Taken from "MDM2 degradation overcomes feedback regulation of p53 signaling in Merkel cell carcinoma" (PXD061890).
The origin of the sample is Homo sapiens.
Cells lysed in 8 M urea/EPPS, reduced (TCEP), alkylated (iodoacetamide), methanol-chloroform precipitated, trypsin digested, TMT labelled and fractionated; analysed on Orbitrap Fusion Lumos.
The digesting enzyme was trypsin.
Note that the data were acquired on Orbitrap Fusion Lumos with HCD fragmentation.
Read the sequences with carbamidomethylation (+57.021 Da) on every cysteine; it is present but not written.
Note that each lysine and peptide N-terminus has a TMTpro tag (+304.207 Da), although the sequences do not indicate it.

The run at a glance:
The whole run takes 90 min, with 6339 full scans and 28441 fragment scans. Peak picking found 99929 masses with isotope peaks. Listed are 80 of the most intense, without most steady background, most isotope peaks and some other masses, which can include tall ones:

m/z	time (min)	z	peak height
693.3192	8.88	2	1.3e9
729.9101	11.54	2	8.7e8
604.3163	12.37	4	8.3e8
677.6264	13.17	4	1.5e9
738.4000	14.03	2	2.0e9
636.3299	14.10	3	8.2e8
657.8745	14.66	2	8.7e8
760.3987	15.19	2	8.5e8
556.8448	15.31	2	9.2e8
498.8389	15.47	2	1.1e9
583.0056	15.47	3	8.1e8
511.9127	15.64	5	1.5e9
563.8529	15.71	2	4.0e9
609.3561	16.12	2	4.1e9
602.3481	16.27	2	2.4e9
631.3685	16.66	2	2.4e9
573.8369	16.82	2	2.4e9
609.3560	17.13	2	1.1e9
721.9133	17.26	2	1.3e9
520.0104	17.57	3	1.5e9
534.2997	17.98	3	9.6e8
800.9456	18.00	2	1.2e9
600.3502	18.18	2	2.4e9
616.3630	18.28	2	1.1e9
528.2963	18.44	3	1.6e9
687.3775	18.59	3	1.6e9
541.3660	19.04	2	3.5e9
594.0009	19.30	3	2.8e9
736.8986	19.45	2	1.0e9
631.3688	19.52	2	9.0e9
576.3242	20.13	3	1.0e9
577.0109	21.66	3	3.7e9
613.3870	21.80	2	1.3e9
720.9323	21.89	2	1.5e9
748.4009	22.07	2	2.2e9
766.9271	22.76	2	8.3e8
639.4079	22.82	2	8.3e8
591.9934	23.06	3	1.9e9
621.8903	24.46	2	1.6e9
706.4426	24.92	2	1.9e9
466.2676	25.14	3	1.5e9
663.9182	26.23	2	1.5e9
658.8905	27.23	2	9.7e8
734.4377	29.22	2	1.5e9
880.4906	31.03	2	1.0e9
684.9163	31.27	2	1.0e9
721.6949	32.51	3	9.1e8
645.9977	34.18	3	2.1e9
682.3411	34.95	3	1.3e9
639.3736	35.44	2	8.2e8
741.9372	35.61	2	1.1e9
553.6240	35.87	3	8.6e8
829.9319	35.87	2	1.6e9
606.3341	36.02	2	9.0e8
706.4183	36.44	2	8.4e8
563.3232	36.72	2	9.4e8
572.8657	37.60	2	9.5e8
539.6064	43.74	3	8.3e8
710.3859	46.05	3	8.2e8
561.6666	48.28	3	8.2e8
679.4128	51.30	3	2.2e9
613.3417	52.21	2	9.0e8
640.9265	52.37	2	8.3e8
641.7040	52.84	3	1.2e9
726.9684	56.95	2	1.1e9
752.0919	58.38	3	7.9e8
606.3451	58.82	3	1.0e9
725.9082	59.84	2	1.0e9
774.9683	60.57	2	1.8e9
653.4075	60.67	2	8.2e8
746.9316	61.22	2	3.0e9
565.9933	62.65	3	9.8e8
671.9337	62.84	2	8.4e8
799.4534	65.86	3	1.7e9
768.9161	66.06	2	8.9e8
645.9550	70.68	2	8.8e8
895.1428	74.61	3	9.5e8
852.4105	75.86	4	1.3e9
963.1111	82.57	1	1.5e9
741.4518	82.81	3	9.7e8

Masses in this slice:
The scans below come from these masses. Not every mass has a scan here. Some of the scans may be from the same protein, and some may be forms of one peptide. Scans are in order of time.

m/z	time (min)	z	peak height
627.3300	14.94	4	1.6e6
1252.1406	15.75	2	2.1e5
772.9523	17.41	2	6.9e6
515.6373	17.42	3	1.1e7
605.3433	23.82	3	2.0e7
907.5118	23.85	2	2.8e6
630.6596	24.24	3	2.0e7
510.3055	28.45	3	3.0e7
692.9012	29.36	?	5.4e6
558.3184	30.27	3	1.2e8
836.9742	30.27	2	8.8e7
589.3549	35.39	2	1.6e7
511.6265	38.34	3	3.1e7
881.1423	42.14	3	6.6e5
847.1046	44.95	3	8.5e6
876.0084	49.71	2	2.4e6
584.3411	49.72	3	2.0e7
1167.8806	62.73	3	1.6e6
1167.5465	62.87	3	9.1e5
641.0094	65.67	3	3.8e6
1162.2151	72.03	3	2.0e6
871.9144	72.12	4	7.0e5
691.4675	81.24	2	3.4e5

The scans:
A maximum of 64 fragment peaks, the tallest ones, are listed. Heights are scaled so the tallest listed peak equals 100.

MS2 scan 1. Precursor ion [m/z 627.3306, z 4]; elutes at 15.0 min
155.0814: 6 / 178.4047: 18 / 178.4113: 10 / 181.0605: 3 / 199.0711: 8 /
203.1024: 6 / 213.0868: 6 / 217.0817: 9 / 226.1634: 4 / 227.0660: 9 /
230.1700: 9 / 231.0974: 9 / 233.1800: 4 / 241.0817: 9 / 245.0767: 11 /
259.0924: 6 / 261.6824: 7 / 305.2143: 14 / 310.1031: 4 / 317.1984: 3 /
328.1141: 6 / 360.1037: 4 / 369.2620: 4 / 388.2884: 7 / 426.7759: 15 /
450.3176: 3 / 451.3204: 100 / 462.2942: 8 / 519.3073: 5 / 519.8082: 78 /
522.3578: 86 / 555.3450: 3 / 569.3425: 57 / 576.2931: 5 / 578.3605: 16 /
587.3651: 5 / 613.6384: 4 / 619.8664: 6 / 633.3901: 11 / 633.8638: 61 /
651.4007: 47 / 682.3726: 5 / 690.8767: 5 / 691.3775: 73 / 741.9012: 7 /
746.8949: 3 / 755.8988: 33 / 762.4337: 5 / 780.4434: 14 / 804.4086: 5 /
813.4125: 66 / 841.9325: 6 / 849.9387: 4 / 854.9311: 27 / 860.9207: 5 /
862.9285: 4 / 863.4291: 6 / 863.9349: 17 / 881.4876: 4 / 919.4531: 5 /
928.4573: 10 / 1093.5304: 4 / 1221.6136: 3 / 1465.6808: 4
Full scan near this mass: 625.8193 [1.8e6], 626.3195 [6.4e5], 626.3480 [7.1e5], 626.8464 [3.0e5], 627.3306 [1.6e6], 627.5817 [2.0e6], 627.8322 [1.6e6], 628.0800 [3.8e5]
Rank 1: KDADVEDEDTEEAK
Certainty: 99%
Source protein: RNA helicase aquarius (AQR, O60306)
Interpreted peaks: 199.0711: DT-H2O internal, 203.1024: TE-CO internal, 213.0868: TE-H2O internal, 217.0817: DT internal, 226.1634: y(1)++, 227.0660: ED-H2O internal, 231.0974: TE internal, 241.0817: EE-H2O internal, 245.0767: ED internal, 259.0924: EE internal, 261.6824: y(2)++, 305.2143: cleaved tag, 317.1984: y(3)-H2O++, 360.1037: DED internal, 369.2620: b(1)++, 426.7759: b(2)++, 451.3204: y(1), 462.2942: b(3)++, 519.8082: b(4)++, 522.3578: y(2), 569.3425: b(5)++, 633.3901: y(3)-H2O, 633.8638: b(6)++, 651.4007: y(3), 682.3726: b(7)-H2O++, 691.3775: b(7)++, 746.8949: b(8)-H2O++, 755.8988: b(8)++, 762.4337: y(4)-H2O, 780.4434: y(4), 804.4086: b(9)-H2O++, 813.4125: b(9)++, 854.9311: b(10)-H2O++, 863.9349: b(10)++, 881.4876: y(5), 919.4531: b(11)-H2O++, 928.4573: b(11)++

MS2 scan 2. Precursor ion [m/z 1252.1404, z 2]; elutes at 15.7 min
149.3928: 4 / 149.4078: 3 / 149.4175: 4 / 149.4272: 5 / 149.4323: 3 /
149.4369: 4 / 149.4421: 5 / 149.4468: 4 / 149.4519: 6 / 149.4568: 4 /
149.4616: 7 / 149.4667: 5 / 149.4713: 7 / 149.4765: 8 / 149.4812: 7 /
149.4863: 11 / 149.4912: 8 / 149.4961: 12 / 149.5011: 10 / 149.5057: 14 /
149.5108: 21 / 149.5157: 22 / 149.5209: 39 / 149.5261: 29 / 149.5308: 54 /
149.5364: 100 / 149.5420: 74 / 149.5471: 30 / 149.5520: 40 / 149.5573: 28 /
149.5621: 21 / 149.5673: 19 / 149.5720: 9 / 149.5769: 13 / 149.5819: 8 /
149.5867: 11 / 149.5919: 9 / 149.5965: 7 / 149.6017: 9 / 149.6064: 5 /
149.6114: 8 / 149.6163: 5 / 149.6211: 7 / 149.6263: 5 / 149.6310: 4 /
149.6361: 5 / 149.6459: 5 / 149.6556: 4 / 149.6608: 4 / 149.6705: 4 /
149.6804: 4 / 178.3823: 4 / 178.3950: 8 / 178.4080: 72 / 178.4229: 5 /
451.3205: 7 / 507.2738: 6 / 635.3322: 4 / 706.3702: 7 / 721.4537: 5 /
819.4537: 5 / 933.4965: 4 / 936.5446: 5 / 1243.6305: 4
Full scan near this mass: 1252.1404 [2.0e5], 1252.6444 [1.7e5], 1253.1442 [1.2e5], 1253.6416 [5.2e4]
Rank 1: SDQALNCGGTASTGSAGNVK
Certainty: 90%
Source protein: Regulatory factor X-associated protein (RFXAP, O00287)
Interpreted peaks: 451.3205: y(1), 507.2738: b(2), 635.3322: b(3), 706.3702: b(4), 721.4537: y(4), 819.4537: b(5), 933.4965: b(6), 936.5446: y(7), 1243.6305: precursor-NH3++

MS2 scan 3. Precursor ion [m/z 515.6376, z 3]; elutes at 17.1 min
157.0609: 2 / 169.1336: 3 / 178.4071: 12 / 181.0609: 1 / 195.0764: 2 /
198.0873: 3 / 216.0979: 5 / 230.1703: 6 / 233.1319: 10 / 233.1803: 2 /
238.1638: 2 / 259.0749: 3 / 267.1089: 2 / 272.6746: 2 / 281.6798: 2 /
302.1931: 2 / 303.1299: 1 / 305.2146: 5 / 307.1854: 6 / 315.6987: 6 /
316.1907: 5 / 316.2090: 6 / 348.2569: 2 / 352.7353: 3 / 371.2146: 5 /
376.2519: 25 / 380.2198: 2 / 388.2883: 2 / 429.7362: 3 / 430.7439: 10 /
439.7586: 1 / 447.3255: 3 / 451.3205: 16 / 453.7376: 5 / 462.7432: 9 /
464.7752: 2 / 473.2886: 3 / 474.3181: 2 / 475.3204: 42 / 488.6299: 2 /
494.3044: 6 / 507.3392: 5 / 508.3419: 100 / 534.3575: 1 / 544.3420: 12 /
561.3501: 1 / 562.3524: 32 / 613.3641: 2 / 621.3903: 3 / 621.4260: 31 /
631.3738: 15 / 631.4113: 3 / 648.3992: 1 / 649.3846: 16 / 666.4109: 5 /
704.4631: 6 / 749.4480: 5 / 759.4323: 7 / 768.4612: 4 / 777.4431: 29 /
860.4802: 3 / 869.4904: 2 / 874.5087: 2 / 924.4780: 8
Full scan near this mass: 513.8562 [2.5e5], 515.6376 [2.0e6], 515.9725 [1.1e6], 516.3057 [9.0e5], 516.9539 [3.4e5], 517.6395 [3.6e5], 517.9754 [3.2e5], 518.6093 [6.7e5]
Rank 1: AVSSQM[+15.9949]IGK
Certainty: 99%
Source protein: Succinate--CoA ligase [ADP-forming] subunit beta, mitochondrial (SUCLA2, Q9P2R7)
Interpreted peaks: 198.0873: SQ-H2O internal, 216.0979: SQ internal, 303.1299: SSQ internal, 305.2146: cleaved tag, 348.2569: a(1), 376.2519: b(1), 447.3255: a(2), 451.3205: y(1), 475.3204: b(2), 494.3044: precursor-CH4SO+++, 508.3419: y(2), 534.3575: a(3), 544.3420: b(3)-H2O, 562.3524: b(3), 621.3903: a(4), 621.4260: y(3), 631.3738: b(4)-H2O, 649.3846: b(4), 704.4631: y(4)-CH4SO, 749.4480: a(5), 759.4323: b(5)-H2O, 768.4612: y(4), 777.4431: b(5), 860.4802: b(6)-CH4SO, 924.4780: b(6)

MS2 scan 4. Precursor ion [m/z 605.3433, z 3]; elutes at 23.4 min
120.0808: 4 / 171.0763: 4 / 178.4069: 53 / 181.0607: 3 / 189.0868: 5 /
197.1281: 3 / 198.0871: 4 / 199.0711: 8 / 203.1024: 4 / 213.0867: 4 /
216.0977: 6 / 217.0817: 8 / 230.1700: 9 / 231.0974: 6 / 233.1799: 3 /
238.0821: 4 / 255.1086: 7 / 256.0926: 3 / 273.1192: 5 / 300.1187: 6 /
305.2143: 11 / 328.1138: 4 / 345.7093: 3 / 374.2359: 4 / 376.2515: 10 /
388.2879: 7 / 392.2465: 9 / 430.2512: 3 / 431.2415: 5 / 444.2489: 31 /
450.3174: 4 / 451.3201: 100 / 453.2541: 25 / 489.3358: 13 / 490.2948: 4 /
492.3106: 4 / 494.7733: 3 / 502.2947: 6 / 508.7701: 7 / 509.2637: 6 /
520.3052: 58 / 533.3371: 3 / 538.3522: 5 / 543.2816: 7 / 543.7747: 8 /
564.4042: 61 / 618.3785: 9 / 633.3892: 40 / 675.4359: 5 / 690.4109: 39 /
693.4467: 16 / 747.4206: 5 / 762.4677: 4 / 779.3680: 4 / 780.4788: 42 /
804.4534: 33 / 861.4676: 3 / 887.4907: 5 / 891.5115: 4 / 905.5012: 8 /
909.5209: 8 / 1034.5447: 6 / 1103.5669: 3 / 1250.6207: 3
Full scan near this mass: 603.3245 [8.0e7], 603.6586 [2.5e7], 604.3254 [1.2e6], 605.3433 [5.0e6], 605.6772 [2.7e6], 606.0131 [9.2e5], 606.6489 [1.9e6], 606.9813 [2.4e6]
Rank 1: SQIGNTESELK
Certainty: 99%
Source protein: Ganglioside-induced differentiation-associated protein 1 (GDAP1, Q8TB36)
Interpreted peaks: 189.0868: ES-CO internal, 198.0871: NT-H2O internal, 199.0711: ES-H2O internal, 203.1024: TE-CO internal, 213.0867: TE-H2O internal, 216.0977: NT internal, 217.0817: ES internal, 231.0974: TE internal, 255.1086: GNT-H2O internal, 273.1192: GNT internal, 305.2143: cleaved tag, 392.2465: b(1), 451.3201: y(1), 492.3106: a(2), 502.2947: b(2)-H2O, 520.3052: b(2), 564.4042: y(2), 633.3892: b(3), 675.4359: y(3)-H2O, 690.4109: b(4), 693.4467: y(3), 762.4677: y(4)-H2O, 780.4788: y(4), 804.4534: b(5), 887.4907: b(6)-H2O, 891.5115: y(5)-H2O, 905.5012: b(6), 909.5209: y(5), 1034.5447: b(7), 1103.5669: b(8)-H2O, 1250.6207: b(9)

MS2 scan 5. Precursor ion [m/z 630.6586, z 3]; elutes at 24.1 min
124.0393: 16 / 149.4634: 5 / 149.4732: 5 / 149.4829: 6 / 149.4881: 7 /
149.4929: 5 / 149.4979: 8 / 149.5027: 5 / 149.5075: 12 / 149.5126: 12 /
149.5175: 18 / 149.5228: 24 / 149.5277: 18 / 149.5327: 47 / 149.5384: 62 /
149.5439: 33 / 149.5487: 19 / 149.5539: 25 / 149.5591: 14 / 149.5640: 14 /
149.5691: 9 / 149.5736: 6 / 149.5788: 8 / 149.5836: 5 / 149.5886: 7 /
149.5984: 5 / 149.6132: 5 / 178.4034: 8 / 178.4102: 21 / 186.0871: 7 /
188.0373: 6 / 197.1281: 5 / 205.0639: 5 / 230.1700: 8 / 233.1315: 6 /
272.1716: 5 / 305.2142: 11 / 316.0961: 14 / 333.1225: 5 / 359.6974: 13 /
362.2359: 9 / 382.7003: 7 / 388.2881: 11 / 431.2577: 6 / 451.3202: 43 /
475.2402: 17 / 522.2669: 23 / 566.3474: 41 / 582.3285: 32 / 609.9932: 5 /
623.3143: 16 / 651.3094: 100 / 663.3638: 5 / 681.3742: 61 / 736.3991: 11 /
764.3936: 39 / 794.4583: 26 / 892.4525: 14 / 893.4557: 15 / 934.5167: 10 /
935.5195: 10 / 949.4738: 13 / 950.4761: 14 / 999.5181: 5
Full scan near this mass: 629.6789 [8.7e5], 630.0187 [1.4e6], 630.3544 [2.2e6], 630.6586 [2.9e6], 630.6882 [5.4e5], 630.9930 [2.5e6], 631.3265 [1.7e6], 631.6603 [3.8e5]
Rank 1: GCEIQGM[+15.9949]LDDK
Certainty: 99%
Source protein: RNA helicase aquarius (AQR, O60306)
Interpreted peaks: 305.2142: cleaved tag, 333.1225: QGM[+15.9949] internal, 362.2359: b(1), 451.3202: y(1), 522.2669: b(2), 566.3474: y(2), 623.3143: a(3), 651.3094: b(3), 663.3638: y(3)-H2O, 681.3742: y(3), 736.3991: a(4), 764.3936: b(4), 794.4583: y(4), 892.4525: b(5), 893.4557: b(5) iso1, 934.5167: y(6)-CH4SO, 935.5195: y(6)-CH4SO iso1, 949.4738: b(6), 950.4761: b(6) iso1

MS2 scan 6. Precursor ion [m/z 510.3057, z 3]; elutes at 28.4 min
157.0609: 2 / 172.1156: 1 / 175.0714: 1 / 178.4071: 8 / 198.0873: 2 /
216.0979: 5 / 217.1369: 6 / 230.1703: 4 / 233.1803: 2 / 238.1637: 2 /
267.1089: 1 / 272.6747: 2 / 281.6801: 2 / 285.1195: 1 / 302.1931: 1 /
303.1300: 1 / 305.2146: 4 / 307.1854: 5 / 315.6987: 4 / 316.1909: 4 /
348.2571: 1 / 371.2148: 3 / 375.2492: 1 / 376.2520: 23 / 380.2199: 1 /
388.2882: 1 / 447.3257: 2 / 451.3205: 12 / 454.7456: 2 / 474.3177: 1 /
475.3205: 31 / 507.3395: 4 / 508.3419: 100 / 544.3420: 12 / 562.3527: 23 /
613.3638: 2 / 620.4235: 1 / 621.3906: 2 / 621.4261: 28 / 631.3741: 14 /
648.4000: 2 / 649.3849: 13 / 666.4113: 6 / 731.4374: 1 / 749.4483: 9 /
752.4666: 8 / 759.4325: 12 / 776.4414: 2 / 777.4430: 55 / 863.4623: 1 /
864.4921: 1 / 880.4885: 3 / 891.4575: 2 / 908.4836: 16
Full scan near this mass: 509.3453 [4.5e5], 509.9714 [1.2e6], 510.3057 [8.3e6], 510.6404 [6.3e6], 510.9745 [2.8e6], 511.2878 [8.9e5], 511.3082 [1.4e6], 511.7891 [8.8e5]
Relative to scan 3, the neutral mass is about 16.00 Da lighter. The peaks in common include scan 3's b(1), b(2), b(3), b(4), b(5), y(1), y(2) and y(3). Shifted by that mass: that scan's b(6) to 908.4836, y(4) to 752.4666.
Rank 1: AVSSQMIGK
Certainty: 99%
Source protein: Succinate--CoA ligase [ADP-forming] subunit beta, mitochondrial (SUCLA2, Q9P2R7)
Interpreted peaks: 157.0609: SS-H2O internal, 175.0714: SS internal, 198.0873: SQ-H2O internal, 216.0979: SQ internal, 285.1195: SSQ-H2O internal, 303.1300: SSQ internal, 305.2146: cleaved tag, 348.2571: a(1), 376.2520: b(1), 447.3257: a(2), 451.3205: y(1), 475.3205: b(2), 508.3419: y(2), 544.3420: b(3)-H2O, 562.3527: b(3), 621.3906: a(4), 621.4261: y(3), 631.3741: b(4)-H2O, 649.3849: b(4), 749.4483: a(5), 752.4666: y(4), 759.4325: b(5)-H2O, 777.4430: b(5), 880.4885: a(6), 891.4575: b(6)-NH3, 908.4836: b(6)

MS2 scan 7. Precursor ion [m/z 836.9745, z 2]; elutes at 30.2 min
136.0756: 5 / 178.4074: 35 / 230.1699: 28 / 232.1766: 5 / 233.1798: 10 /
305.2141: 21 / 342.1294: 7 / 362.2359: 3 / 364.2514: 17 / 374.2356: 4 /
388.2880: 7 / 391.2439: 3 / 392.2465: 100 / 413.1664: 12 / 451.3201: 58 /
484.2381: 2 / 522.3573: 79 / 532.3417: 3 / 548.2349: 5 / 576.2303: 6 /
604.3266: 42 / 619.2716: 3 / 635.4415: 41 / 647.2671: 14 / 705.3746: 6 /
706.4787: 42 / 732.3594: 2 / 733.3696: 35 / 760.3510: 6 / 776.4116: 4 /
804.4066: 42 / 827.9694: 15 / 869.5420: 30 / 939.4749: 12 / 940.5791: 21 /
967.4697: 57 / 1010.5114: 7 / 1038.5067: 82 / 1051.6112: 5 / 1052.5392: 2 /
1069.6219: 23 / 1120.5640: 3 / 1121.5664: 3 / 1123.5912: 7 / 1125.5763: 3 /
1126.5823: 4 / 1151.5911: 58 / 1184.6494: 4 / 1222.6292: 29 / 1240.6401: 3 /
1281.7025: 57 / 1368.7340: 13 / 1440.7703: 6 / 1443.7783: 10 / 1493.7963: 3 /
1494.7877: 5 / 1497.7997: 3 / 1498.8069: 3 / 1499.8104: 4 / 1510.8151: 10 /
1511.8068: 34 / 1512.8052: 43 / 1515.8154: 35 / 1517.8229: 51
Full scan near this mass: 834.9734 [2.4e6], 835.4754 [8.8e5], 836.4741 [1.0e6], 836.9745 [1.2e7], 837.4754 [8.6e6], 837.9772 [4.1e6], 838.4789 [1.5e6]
Rank 1: SPDEAYAIAK
Certainty: 99%
Source protein: Succinate--CoA ligase [ADP-forming] subunit beta, mitochondrial (SUCLA2, Q9P2R7)
Interpreted peaks: 136.0756: imm(Y), 305.2141: cleaved tag, 342.1294: PDE internal, 364.2514: a(1), 392.2465: b(1), 413.1664: PDEA internal, 451.3201: y(1), 522.3573: y(2), 576.2303: PDEAY internal, 604.3266: b(3), 635.4415: y(3), 647.2671: PDEAYA internal, 705.3746: a(4), 706.4787: y(4), 733.3696: b(4), 776.4116: a(5), 804.4066: b(5), 827.9694: precursor-H2O++, 869.5420: y(5), 939.4749: a(6), 940.5791: y(6), 967.4697: b(6), 1010.5114: a(7), 1038.5067: b(7), 1051.6112: y(7)-H2O, 1069.6219: y(7), 1123.5912: a(8), 1151.5911: b(8), 1184.6494: y(8), 1222.6292: b(9), 1281.7025: y(9)

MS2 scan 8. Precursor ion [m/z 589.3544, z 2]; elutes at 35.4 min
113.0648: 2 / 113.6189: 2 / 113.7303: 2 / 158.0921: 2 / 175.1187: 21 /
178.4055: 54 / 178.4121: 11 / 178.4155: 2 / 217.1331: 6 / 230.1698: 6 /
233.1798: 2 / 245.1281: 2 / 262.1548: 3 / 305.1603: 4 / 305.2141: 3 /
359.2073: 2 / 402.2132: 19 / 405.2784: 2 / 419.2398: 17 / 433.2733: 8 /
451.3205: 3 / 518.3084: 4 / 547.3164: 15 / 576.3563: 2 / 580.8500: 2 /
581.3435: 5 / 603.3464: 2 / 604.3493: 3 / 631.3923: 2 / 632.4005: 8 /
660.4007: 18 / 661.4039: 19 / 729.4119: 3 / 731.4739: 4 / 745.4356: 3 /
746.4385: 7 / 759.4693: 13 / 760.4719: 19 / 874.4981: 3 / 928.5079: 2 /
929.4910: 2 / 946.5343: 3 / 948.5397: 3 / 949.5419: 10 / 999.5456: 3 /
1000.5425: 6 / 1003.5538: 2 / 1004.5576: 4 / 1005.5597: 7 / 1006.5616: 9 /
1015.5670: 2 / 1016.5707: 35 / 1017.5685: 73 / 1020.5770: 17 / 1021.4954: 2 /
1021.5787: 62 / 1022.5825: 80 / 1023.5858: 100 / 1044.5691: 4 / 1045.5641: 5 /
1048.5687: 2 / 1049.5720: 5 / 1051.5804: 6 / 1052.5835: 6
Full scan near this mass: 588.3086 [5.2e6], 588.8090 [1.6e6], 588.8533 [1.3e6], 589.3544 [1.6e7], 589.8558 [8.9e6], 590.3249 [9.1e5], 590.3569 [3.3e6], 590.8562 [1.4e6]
Rank 1: QNLVPFR
Certainty: 99%
Source protein: Kinesin-like protein KIF20A (KIF20A, O95235)
Interpreted peaks: 158.0921: y(1)-NH3, 175.1187: y(1), 305.1603: y(2)-NH3, 305.2141: cleaved tag, 402.2132: y(3)-NH3, 405.2784: a(1), 419.2398: y(3), 433.2733: b(1), 518.3084: y(4), 547.3164: b(2), 631.3923: y(5), 632.4005: a(3), 660.4007: b(3), 731.4739: a(4), 745.4356: y(6), 759.4693: b(4)

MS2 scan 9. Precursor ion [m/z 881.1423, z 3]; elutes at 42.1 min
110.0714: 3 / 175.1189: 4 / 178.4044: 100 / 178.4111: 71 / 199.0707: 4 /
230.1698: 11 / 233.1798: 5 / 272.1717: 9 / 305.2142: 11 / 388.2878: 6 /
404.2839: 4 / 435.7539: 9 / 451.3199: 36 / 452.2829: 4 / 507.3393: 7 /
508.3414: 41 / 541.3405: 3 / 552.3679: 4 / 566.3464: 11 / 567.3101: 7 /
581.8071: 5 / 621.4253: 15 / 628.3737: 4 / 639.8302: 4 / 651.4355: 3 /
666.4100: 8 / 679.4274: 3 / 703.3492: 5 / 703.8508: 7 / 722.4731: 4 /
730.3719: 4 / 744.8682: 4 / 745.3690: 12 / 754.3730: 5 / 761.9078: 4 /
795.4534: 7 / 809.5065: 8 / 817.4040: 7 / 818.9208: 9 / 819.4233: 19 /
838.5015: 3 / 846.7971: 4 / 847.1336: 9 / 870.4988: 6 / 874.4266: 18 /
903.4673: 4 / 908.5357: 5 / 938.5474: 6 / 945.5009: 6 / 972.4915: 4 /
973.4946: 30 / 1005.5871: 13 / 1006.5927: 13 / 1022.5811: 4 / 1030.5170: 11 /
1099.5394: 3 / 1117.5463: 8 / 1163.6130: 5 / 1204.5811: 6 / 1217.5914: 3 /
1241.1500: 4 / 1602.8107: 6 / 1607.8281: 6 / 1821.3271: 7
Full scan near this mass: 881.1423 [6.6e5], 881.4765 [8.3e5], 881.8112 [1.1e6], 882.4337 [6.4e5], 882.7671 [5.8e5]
Rank 1: VHSIEYENETLNLENTK
Certainty: 90%
Source protein: Protein BCAP (ODF2L, Q9ULJ1)
Interpreted peaks: 110.0714: imm(H), 305.2142: cleaved tag, 404.2839: b(1), 435.7539: b(5)++, 451.3199: y(1), 541.3405: b(2), 552.3679: y(2), 581.8071: b(7)++, 628.3737: b(3), 666.4100: y(3), 703.3492: b(9)++, 703.8508: b(9)++ iso1, 744.8682: b(10)-H2O++, 795.4534: y(4), 870.4988: b(5), 908.5357: y(5), 1022.5811: y(6), 1602.8107: b(11)-NH3

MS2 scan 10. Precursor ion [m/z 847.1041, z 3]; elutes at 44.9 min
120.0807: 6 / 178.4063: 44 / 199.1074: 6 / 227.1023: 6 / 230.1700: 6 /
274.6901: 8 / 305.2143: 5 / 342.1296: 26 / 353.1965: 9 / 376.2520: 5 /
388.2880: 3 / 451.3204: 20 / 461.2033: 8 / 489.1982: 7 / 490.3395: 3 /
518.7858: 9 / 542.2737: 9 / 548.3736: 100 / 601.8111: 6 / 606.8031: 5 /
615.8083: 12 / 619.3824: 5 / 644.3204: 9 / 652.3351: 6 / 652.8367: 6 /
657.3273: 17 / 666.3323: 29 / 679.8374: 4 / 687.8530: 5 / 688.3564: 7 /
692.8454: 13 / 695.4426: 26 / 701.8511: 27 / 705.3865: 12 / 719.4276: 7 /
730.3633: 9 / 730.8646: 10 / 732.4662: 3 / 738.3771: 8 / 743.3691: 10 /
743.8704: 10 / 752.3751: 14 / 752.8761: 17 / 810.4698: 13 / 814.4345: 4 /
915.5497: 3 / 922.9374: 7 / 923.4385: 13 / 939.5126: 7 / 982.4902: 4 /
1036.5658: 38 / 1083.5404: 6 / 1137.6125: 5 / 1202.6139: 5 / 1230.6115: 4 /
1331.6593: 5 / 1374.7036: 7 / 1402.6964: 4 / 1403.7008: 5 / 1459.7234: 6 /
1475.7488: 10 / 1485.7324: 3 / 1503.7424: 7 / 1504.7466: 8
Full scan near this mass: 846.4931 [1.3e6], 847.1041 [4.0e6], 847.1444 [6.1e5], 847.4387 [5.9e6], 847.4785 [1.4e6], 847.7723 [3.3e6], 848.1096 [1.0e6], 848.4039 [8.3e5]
Rank 1: REDGGYTFTATPEDFPK
Certainty: 99%
Source protein: Transducin beta-like protein 2 (TBL2, Q9Y4P3)
Interpreted peaks: 120.0807: imm(F), 199.1074: TP internal, 227.1023: PE internal, 274.6901: y(2)++, 305.2143: cleaved tag, 342.1296: PED internal, 353.1965: b(3)++, 451.3204: y(1), 489.1982: PEDF internal, 518.7858: y(6)++, 542.2737: b(7)++, 548.3736: y(2), 606.8031: b(8)-H2O++, 615.8083: b(8)++, 657.3273: b(9)-H2O++, 666.3323: b(9)++, 688.3564: b(3)-NH3, 692.8454: b(10)-H2O++, 695.4426: y(3), 701.8511: b(10)++, 705.3865: b(3), 743.3691: b(11)-H2O++, 743.8704: b(11)-H2O++ iso1, 752.3751: b(11)++, 752.8761: b(11)++ iso1, 810.4698: y(4), 922.9374: b(14)++, 923.4385: b(14)++ iso1, 939.5126: y(5), 982.4902: b(6), 1036.5658: y(6), 1083.5404: b(7), 1137.6125: y(7), 1202.6139: a(8), 1230.6115: b(8), 1331.6593: b(9), 1374.7036: a(10), 1402.6964: b(10), 1403.7008: b(10) iso1, 1475.7488: a(11), 1485.7324: b(11)-H2O, 1503.7424: b(11), 1504.7466: b(11) iso1

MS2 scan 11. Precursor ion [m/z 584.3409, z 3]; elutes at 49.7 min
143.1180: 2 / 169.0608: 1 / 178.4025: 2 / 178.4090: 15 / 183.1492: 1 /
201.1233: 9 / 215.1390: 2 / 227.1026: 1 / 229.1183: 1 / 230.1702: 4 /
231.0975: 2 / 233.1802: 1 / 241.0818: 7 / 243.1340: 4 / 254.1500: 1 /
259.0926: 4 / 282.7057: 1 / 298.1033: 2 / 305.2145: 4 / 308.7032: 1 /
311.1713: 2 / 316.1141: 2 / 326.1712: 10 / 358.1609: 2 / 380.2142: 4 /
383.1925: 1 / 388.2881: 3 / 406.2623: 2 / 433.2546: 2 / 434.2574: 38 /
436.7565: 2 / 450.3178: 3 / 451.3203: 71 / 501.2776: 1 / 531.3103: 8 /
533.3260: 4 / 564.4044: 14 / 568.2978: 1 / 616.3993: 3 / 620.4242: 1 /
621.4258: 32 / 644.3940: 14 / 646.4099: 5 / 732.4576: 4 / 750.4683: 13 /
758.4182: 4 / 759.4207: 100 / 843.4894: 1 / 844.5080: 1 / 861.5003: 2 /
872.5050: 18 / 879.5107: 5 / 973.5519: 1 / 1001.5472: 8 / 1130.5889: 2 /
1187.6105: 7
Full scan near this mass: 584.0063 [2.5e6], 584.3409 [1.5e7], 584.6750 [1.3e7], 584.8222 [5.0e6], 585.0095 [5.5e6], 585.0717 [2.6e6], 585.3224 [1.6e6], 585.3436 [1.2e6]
Rank 1: EPIDIEEGIK
Certainty: 99%
Source protein: Succinate--CoA ligase [ADP-forming] subunit beta, mitochondrial (SUCLA2, Q9P2R7)
Interpreted peaks: 201.1233: ID-CO internal, 215.1390: IE-CO internal, 229.1183: ID internal, 231.0975: EE-CO internal, 241.0818: EE-H2O internal, 243.1340: IE internal, 259.0926: EE internal, 282.7057: y(2)++, 298.1033: EEG-H2O internal, 305.2145: cleaved tag, 316.1141: EEG internal, 326.1712: PID internal, 358.1609: DIE internal, 406.2623: a(1), 434.2574: b(1), 451.3203: y(1), 531.3103: b(2), 564.4044: y(2), 568.2978: PIDIE internal, 616.3993: a(3), 621.4258: y(3), 644.3940: b(3), 732.4576: y(4)-H2O, 750.4683: y(4), 759.4207: b(4), 844.5080: a(5), 861.5003: y(5)-H2O, 872.5050: b(5), 879.5107: y(5), 973.5519: a(6), 1001.5472: b(6), 1130.5889: b(7), 1187.6105: b(8)

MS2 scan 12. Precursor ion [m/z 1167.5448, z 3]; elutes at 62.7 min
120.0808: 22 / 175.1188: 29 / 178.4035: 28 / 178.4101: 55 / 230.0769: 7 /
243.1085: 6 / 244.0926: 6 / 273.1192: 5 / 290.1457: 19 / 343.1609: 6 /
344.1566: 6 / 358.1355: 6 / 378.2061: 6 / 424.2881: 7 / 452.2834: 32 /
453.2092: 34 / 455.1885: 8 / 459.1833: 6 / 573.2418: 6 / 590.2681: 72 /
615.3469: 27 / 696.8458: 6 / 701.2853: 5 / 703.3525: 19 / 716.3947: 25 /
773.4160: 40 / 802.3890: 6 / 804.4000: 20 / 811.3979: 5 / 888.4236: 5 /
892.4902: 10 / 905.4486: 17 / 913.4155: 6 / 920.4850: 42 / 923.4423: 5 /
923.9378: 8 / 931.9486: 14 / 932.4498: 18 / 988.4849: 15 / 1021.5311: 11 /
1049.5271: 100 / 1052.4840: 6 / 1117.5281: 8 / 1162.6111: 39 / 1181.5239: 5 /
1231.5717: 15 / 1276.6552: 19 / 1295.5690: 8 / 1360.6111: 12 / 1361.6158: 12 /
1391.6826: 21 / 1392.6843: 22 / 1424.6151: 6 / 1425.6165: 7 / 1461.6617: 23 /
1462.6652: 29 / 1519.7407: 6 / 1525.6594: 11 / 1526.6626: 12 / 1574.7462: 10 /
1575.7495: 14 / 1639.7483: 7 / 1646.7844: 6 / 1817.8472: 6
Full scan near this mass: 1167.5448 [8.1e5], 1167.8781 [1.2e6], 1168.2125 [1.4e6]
Rank 1: FYTGFEINDQTGNALTENEM[+15.9949]TTIHYDR
Certainty: 99%
Source protein: RNA helicase aquarius (AQR, O60306)
Interpreted peaks: 120.0808: imm(F), 175.1188: y(1), 230.0769: ND internal, 243.1085: GNA internal, 244.0926: DQ internal, 273.1192: y(2)-NH3, 290.1457: y(2), 343.1609: IND internal, 344.1566: TGNA internal, 358.1355: NDQ internal, 424.2881: a(1), 452.2834: b(1), 453.2092: y(3), 459.1833: NDQT internal, 573.2418: y(4)-NH3, 590.2681: y(4), 615.3469: b(2), 703.3525: y(5), 716.3947: b(3), 773.4160: b(4), 804.4000: y(6), 888.4236: y(7)-NH3, 892.4902: a(5), 905.4486: y(7), 920.4850: b(5), 988.4849: y(8)-CH4SO, 1021.5311: a(6), 1049.5271: b(6), 1052.4840: y(8), 1117.5281: y(9)-CH4SO, 1162.6111: b(7), 1181.5239: y(9), 1231.5717: y(10)-CH4SO, 1276.6552: b(8), 1295.5690: y(10), 1360.6111: y(11)-CH4SO, 1361.6158: y(11)-CH4SO iso1, 1391.6826: b(9), 1392.6843: b(9) iso1, 1424.6151: y(11), 1425.6165: y(11) iso1, 1461.6617: y(12)-CH4SO, 1462.6652: y(12)-CH4SO iso1, 1519.7407: b(10), 1525.6594: y(12), 1526.6626: y(12) iso1, 1574.7462: y(13)-CH4SO, 1575.7495: y(13)-CH4SO iso1

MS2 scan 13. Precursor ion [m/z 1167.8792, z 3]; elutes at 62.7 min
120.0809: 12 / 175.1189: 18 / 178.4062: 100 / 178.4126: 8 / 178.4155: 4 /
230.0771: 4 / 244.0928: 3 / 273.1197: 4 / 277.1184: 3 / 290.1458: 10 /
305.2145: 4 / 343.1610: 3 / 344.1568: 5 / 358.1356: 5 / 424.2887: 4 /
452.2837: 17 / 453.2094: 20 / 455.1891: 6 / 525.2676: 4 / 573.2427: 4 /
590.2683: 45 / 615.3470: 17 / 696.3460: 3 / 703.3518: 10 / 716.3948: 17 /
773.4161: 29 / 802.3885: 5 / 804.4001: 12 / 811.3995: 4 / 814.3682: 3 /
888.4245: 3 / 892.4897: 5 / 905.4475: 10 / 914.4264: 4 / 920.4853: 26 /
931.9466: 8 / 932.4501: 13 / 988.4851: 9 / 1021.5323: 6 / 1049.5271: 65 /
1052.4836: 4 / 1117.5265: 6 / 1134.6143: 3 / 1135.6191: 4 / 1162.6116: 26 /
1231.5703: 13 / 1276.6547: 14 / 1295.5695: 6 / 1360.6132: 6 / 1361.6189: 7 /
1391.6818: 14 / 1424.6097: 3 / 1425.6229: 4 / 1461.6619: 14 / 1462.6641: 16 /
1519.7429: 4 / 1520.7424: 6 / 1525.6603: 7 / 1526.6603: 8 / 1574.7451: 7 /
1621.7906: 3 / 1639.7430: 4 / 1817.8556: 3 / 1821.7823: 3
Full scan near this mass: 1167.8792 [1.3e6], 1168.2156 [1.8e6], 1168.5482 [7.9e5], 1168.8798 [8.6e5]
Rank 1: FYTGFEINDQTGNALTENEM[+15.9949]TTIHYDR as its M+1 isotope
Certainty: 98%
Source protein: RNA helicase aquarius (AQR, O60306)
Interpreted peaks: 120.0809: imm(F), 175.1189: y(1), 230.0771: ND internal, 244.0928: DQ internal, 273.1197: y(2)-NH3, 277.1184: FE internal, 290.1458: y(2), 305.2145: cleaved tag, 343.1610: IND internal, 344.1568: TGNA internal, 358.1356: NDQ internal, 424.2887: a(1), 452.2837: b(1), 453.2094: y(3), 573.2427: y(4)-NH3, 590.2683: y(4), 615.3470: b(2), 703.3518: y(5), 716.3948: b(3), 773.4161: b(4), 804.4001: y(6), 888.4245: y(7)-NH3, 892.4897: a(5), 905.4475: y(7), 920.4853: b(5), 988.4851: y(8)-CH4SO, 1021.5323: a(6), 1049.5271: b(6), 1052.4836: y(8), 1117.5265: y(9)-CH4SO, 1134.6143: a(7), 1135.6191: a(7) iso1, 1162.6116: b(7), 1231.5703: y(10)-CH4SO, 1276.6547: b(8), 1295.5695: y(10), 1360.6132: y(11)-CH4SO, 1361.6189: y(11)-CH4SO iso1, 1391.6818: b(9), 1424.6097: y(11), 1425.6229: y(11) iso1, 1461.6619: y(12)-CH4SO, 1462.6641: y(12)-CH4SO iso1, 1519.7429: b(10), 1520.7424: b(10) iso1, 1525.6603: y(12), 1526.6603: y(12) iso1, 1574.7451: y(13)-CH4SO

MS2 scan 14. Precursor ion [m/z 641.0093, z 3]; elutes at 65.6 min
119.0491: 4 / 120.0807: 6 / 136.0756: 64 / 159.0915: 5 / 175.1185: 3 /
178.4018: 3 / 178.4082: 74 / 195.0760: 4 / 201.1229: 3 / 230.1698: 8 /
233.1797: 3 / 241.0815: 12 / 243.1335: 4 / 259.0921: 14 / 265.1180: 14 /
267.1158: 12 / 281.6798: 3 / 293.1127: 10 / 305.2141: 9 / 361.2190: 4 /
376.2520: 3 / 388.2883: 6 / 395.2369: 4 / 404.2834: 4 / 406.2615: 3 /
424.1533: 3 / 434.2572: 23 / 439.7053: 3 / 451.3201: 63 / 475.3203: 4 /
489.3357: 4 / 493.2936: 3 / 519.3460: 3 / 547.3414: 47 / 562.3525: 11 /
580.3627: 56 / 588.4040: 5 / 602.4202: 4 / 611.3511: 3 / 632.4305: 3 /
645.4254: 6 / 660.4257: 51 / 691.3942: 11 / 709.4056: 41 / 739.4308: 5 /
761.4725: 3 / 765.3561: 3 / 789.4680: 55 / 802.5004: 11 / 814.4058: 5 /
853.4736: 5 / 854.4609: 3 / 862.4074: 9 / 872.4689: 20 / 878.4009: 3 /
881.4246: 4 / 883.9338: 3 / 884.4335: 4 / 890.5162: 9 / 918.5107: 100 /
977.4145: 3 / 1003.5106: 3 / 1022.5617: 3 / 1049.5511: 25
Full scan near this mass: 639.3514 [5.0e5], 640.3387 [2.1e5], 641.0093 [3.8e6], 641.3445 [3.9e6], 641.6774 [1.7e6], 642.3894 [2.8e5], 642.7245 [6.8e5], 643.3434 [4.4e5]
Rank 1: ELLEEMYEEK
Certainty: 99%
Source protein: Kinesin-like protein KIF20A (KIF20A, O95235)
Interpreted peaks: 136.0756: imm(Y), 241.0815: EE-H2O internal, 243.1335: LE internal, 259.0921: EE internal, 265.1180: YE-CO internal, 281.6798: y(2)-H2O++, 293.1127: YE internal, 305.2141: cleaved tag, 406.2615: a(1), 424.1533: EMY internal, 434.2572: b(1), 451.3201: y(1), 519.3460: a(2), 547.3414: b(2), 562.3525: y(2)-H2O, 580.3627: y(2), 632.4305: a(3), 660.4257: b(3), 691.3942: y(3)-H2O, 709.4056: y(3), 761.4725: a(4), 789.4680: b(4), 854.4609: y(4)-H2O, 872.4689: y(4), 890.5162: a(5), 918.5107: b(5), 1003.5106: y(5), 1049.5511: b(6)

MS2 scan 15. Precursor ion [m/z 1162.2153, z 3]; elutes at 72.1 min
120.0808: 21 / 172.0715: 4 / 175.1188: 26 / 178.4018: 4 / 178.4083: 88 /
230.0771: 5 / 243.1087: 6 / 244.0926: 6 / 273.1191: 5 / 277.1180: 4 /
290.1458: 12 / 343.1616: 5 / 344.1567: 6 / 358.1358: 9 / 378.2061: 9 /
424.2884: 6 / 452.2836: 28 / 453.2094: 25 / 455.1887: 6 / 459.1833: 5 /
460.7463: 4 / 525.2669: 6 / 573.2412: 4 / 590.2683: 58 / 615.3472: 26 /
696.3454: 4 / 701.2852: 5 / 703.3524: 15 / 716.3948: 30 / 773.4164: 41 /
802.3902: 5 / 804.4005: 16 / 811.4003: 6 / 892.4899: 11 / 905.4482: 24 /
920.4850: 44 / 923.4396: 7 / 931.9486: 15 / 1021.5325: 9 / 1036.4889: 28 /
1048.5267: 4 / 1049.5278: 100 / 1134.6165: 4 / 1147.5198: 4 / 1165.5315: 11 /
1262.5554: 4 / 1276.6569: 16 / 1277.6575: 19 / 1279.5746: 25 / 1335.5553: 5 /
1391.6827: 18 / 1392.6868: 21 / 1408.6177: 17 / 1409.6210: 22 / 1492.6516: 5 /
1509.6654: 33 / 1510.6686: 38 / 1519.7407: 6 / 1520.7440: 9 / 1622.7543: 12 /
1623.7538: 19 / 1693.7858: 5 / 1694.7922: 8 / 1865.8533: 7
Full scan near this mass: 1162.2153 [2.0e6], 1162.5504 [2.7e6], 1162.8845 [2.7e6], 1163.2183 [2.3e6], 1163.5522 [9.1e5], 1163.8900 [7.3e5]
Relative to scan 12, this peptide measures about 15.99 Da lighter. Shared peaks include that scan's b(10), y(1), y(2), y(3), y(4), y(5), y(6) and y(7). Shifted by that mass: that scan's y(8) to 1036.4889, y(9) to 1165.5315, y(10) to 1279.5746, y(11) to 1408.6177, y(12) to 1509.6654.
Rank 1: FYTGFEINDQTGNALTENEMTTIHYDR
Certainty: 99%
Source protein: RNA helicase aquarius (AQR, O60306)
Interpreted peaks: 120.0808: imm(F), 172.0715: GN internal, 175.1188: y(1), 230.0771: ND internal, 243.1087: GNA internal, 244.0926: DQ internal, 273.1191: y(2)-NH3, 277.1180: FE internal, 290.1458: y(2), 343.1616: IND internal, 344.1567: TGNA internal, 358.1358: NDQ internal, 424.2884: a(1), 452.2836: b(1), 453.2094: y(3), 459.1833: NDQT internal, 573.2412: y(4)-NH3, 590.2683: y(4), 615.3472: b(2), 703.3524: y(5), 716.3948: b(3), 773.4164: b(4), 804.4005: y(6), 892.4899: a(5), 905.4482: y(7), 920.4850: b(5), 1021.5325: a(6), 1036.4889: y(8), 1049.5278: b(6), 1147.5198: y(9)-H2O, 1165.5315: y(9), 1262.5554: y(10)-NH3, 1276.6569: b(8), 1277.6575: b(8) iso1, 1279.5746: y(10), 1391.6827: b(9), 1392.6868: b(9) iso1, 1408.6177: y(11), 1409.6210: y(11) iso1, 1492.6516: y(12)-NH3, 1509.6654: y(12), 1510.6686: y(12) iso1, 1519.7407: b(10), 1520.7440: b(10) iso1, 1622.7543: y(13), 1623.7538: y(13) iso1, 1693.7858: y(14), 1694.7922: y(14) iso1

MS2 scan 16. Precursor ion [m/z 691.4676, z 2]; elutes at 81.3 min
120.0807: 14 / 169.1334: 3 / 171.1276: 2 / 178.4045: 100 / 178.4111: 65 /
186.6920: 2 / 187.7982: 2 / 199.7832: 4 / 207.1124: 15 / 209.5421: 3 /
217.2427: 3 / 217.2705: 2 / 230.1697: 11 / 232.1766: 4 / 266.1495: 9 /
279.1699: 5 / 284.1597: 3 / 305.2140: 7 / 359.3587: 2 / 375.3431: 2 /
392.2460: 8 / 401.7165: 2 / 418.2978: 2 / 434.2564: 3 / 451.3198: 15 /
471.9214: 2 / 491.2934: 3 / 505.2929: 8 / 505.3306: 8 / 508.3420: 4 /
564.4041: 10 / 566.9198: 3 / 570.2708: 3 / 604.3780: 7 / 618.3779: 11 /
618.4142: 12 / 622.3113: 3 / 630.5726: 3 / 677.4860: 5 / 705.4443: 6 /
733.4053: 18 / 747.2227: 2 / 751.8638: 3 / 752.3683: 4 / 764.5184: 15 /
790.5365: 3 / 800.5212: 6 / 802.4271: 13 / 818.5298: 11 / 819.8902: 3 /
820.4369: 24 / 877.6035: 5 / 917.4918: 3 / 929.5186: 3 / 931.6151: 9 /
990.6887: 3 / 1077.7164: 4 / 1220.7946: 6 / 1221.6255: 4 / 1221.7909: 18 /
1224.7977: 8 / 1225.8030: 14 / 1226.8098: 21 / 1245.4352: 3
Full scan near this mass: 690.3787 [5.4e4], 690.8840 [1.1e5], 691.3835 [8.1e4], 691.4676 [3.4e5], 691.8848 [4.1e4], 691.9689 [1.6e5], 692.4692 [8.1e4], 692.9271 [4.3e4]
Rank 1: SLLSLLK
Certainty: 60%
Close rivals: SLSLLLK [10%]
Two adjacent residues could be the other way round.
Interpreted peaks (top candidate): 305.2140: cleaved tag, 392.2460: b(1), 451.3198: y(1), 505.3306: b(2), 564.4041: y(2), 618.4142: b(3), 677.4860: y(3), 705.4443: b(4), 764.5184: y(4), 790.5365: a(5), 800.5212: b(5)-H2O, 818.5298: b(5), 877.6035: y(5), 931.6151: b(6), 990.6887: y(6)

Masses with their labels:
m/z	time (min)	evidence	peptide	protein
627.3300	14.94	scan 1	KDADVEDEDTEEAK	AQR
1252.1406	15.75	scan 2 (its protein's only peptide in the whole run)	SDQALNCGGTASTGSAGNVK	RFXAP (rests on one peptide)
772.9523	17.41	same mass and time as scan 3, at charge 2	AVSSQM[+15.9949]IGK	SUCLA2
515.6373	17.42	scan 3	AVSSQM[+15.9949]IGK	SUCLA2
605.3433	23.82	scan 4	SQIGNTESELK	GDAP1
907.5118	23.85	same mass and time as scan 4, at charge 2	SQIGNTESELK	GDAP1
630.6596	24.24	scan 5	GCEIQGM[+15.9949]LDDK	AQR
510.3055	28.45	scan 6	AVSSQMIGK	SUCLA2
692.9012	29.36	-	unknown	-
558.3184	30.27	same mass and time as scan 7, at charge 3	SPDEAYAIAK	SUCLA2
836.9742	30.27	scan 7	SPDEAYAIAK	SUCLA2
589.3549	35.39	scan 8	QNLVPFR	KIF20A
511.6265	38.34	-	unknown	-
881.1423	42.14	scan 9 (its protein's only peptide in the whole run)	VHSIEYENETLNLENTK	ODF2L (rests on one peptide)
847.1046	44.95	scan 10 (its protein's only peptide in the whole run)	REDGGYTFTATPEDFPK	TBL2 (rests on one peptide)
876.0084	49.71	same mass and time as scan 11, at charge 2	EPIDIEEGIK	SUCLA2
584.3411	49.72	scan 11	EPIDIEEGIK	SUCLA2
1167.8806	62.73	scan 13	FYTGFEINDQTGNALTENEM[+15.9949]TTIHYDR as its M+1 isotope	AQR
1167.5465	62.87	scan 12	FYTGFEINDQTGNALTENEM[+15.9949]TTIHYDR	AQR
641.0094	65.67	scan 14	ELLEEMYEEK	KIF20A
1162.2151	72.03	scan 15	FYTGFEINDQTGNALTENEMTTIHYDR	AQR
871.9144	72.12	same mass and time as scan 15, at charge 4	FYTGFEINDQTGNALTENEMTTIHYDR	AQR
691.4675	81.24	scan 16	SLLSLLK (uncertain)	-

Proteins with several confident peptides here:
- Scans 1, 5, 12, 13 and 15: 3 peptides of RNA helicase aquarius (AQR, O60306). These scans cover residues 307-333, 594-604 and 762-775 of its 1485 residues.
- Scans 3, 6, 7 and 11: 3 peptides of Succinate--CoA ligase [ADP-forming] subunit beta, mitochondrial (SUCLA2, Q9P2R7). These scans cover residues 79-88, 130-138 and 206-215 of its 463 residues.
- Scans 8 and 14: 2 peptides of Kinesin-like protein KIF20A (KIF20A, O95235). These scans cover residues 454-460 and 616-625 of its 890 residues.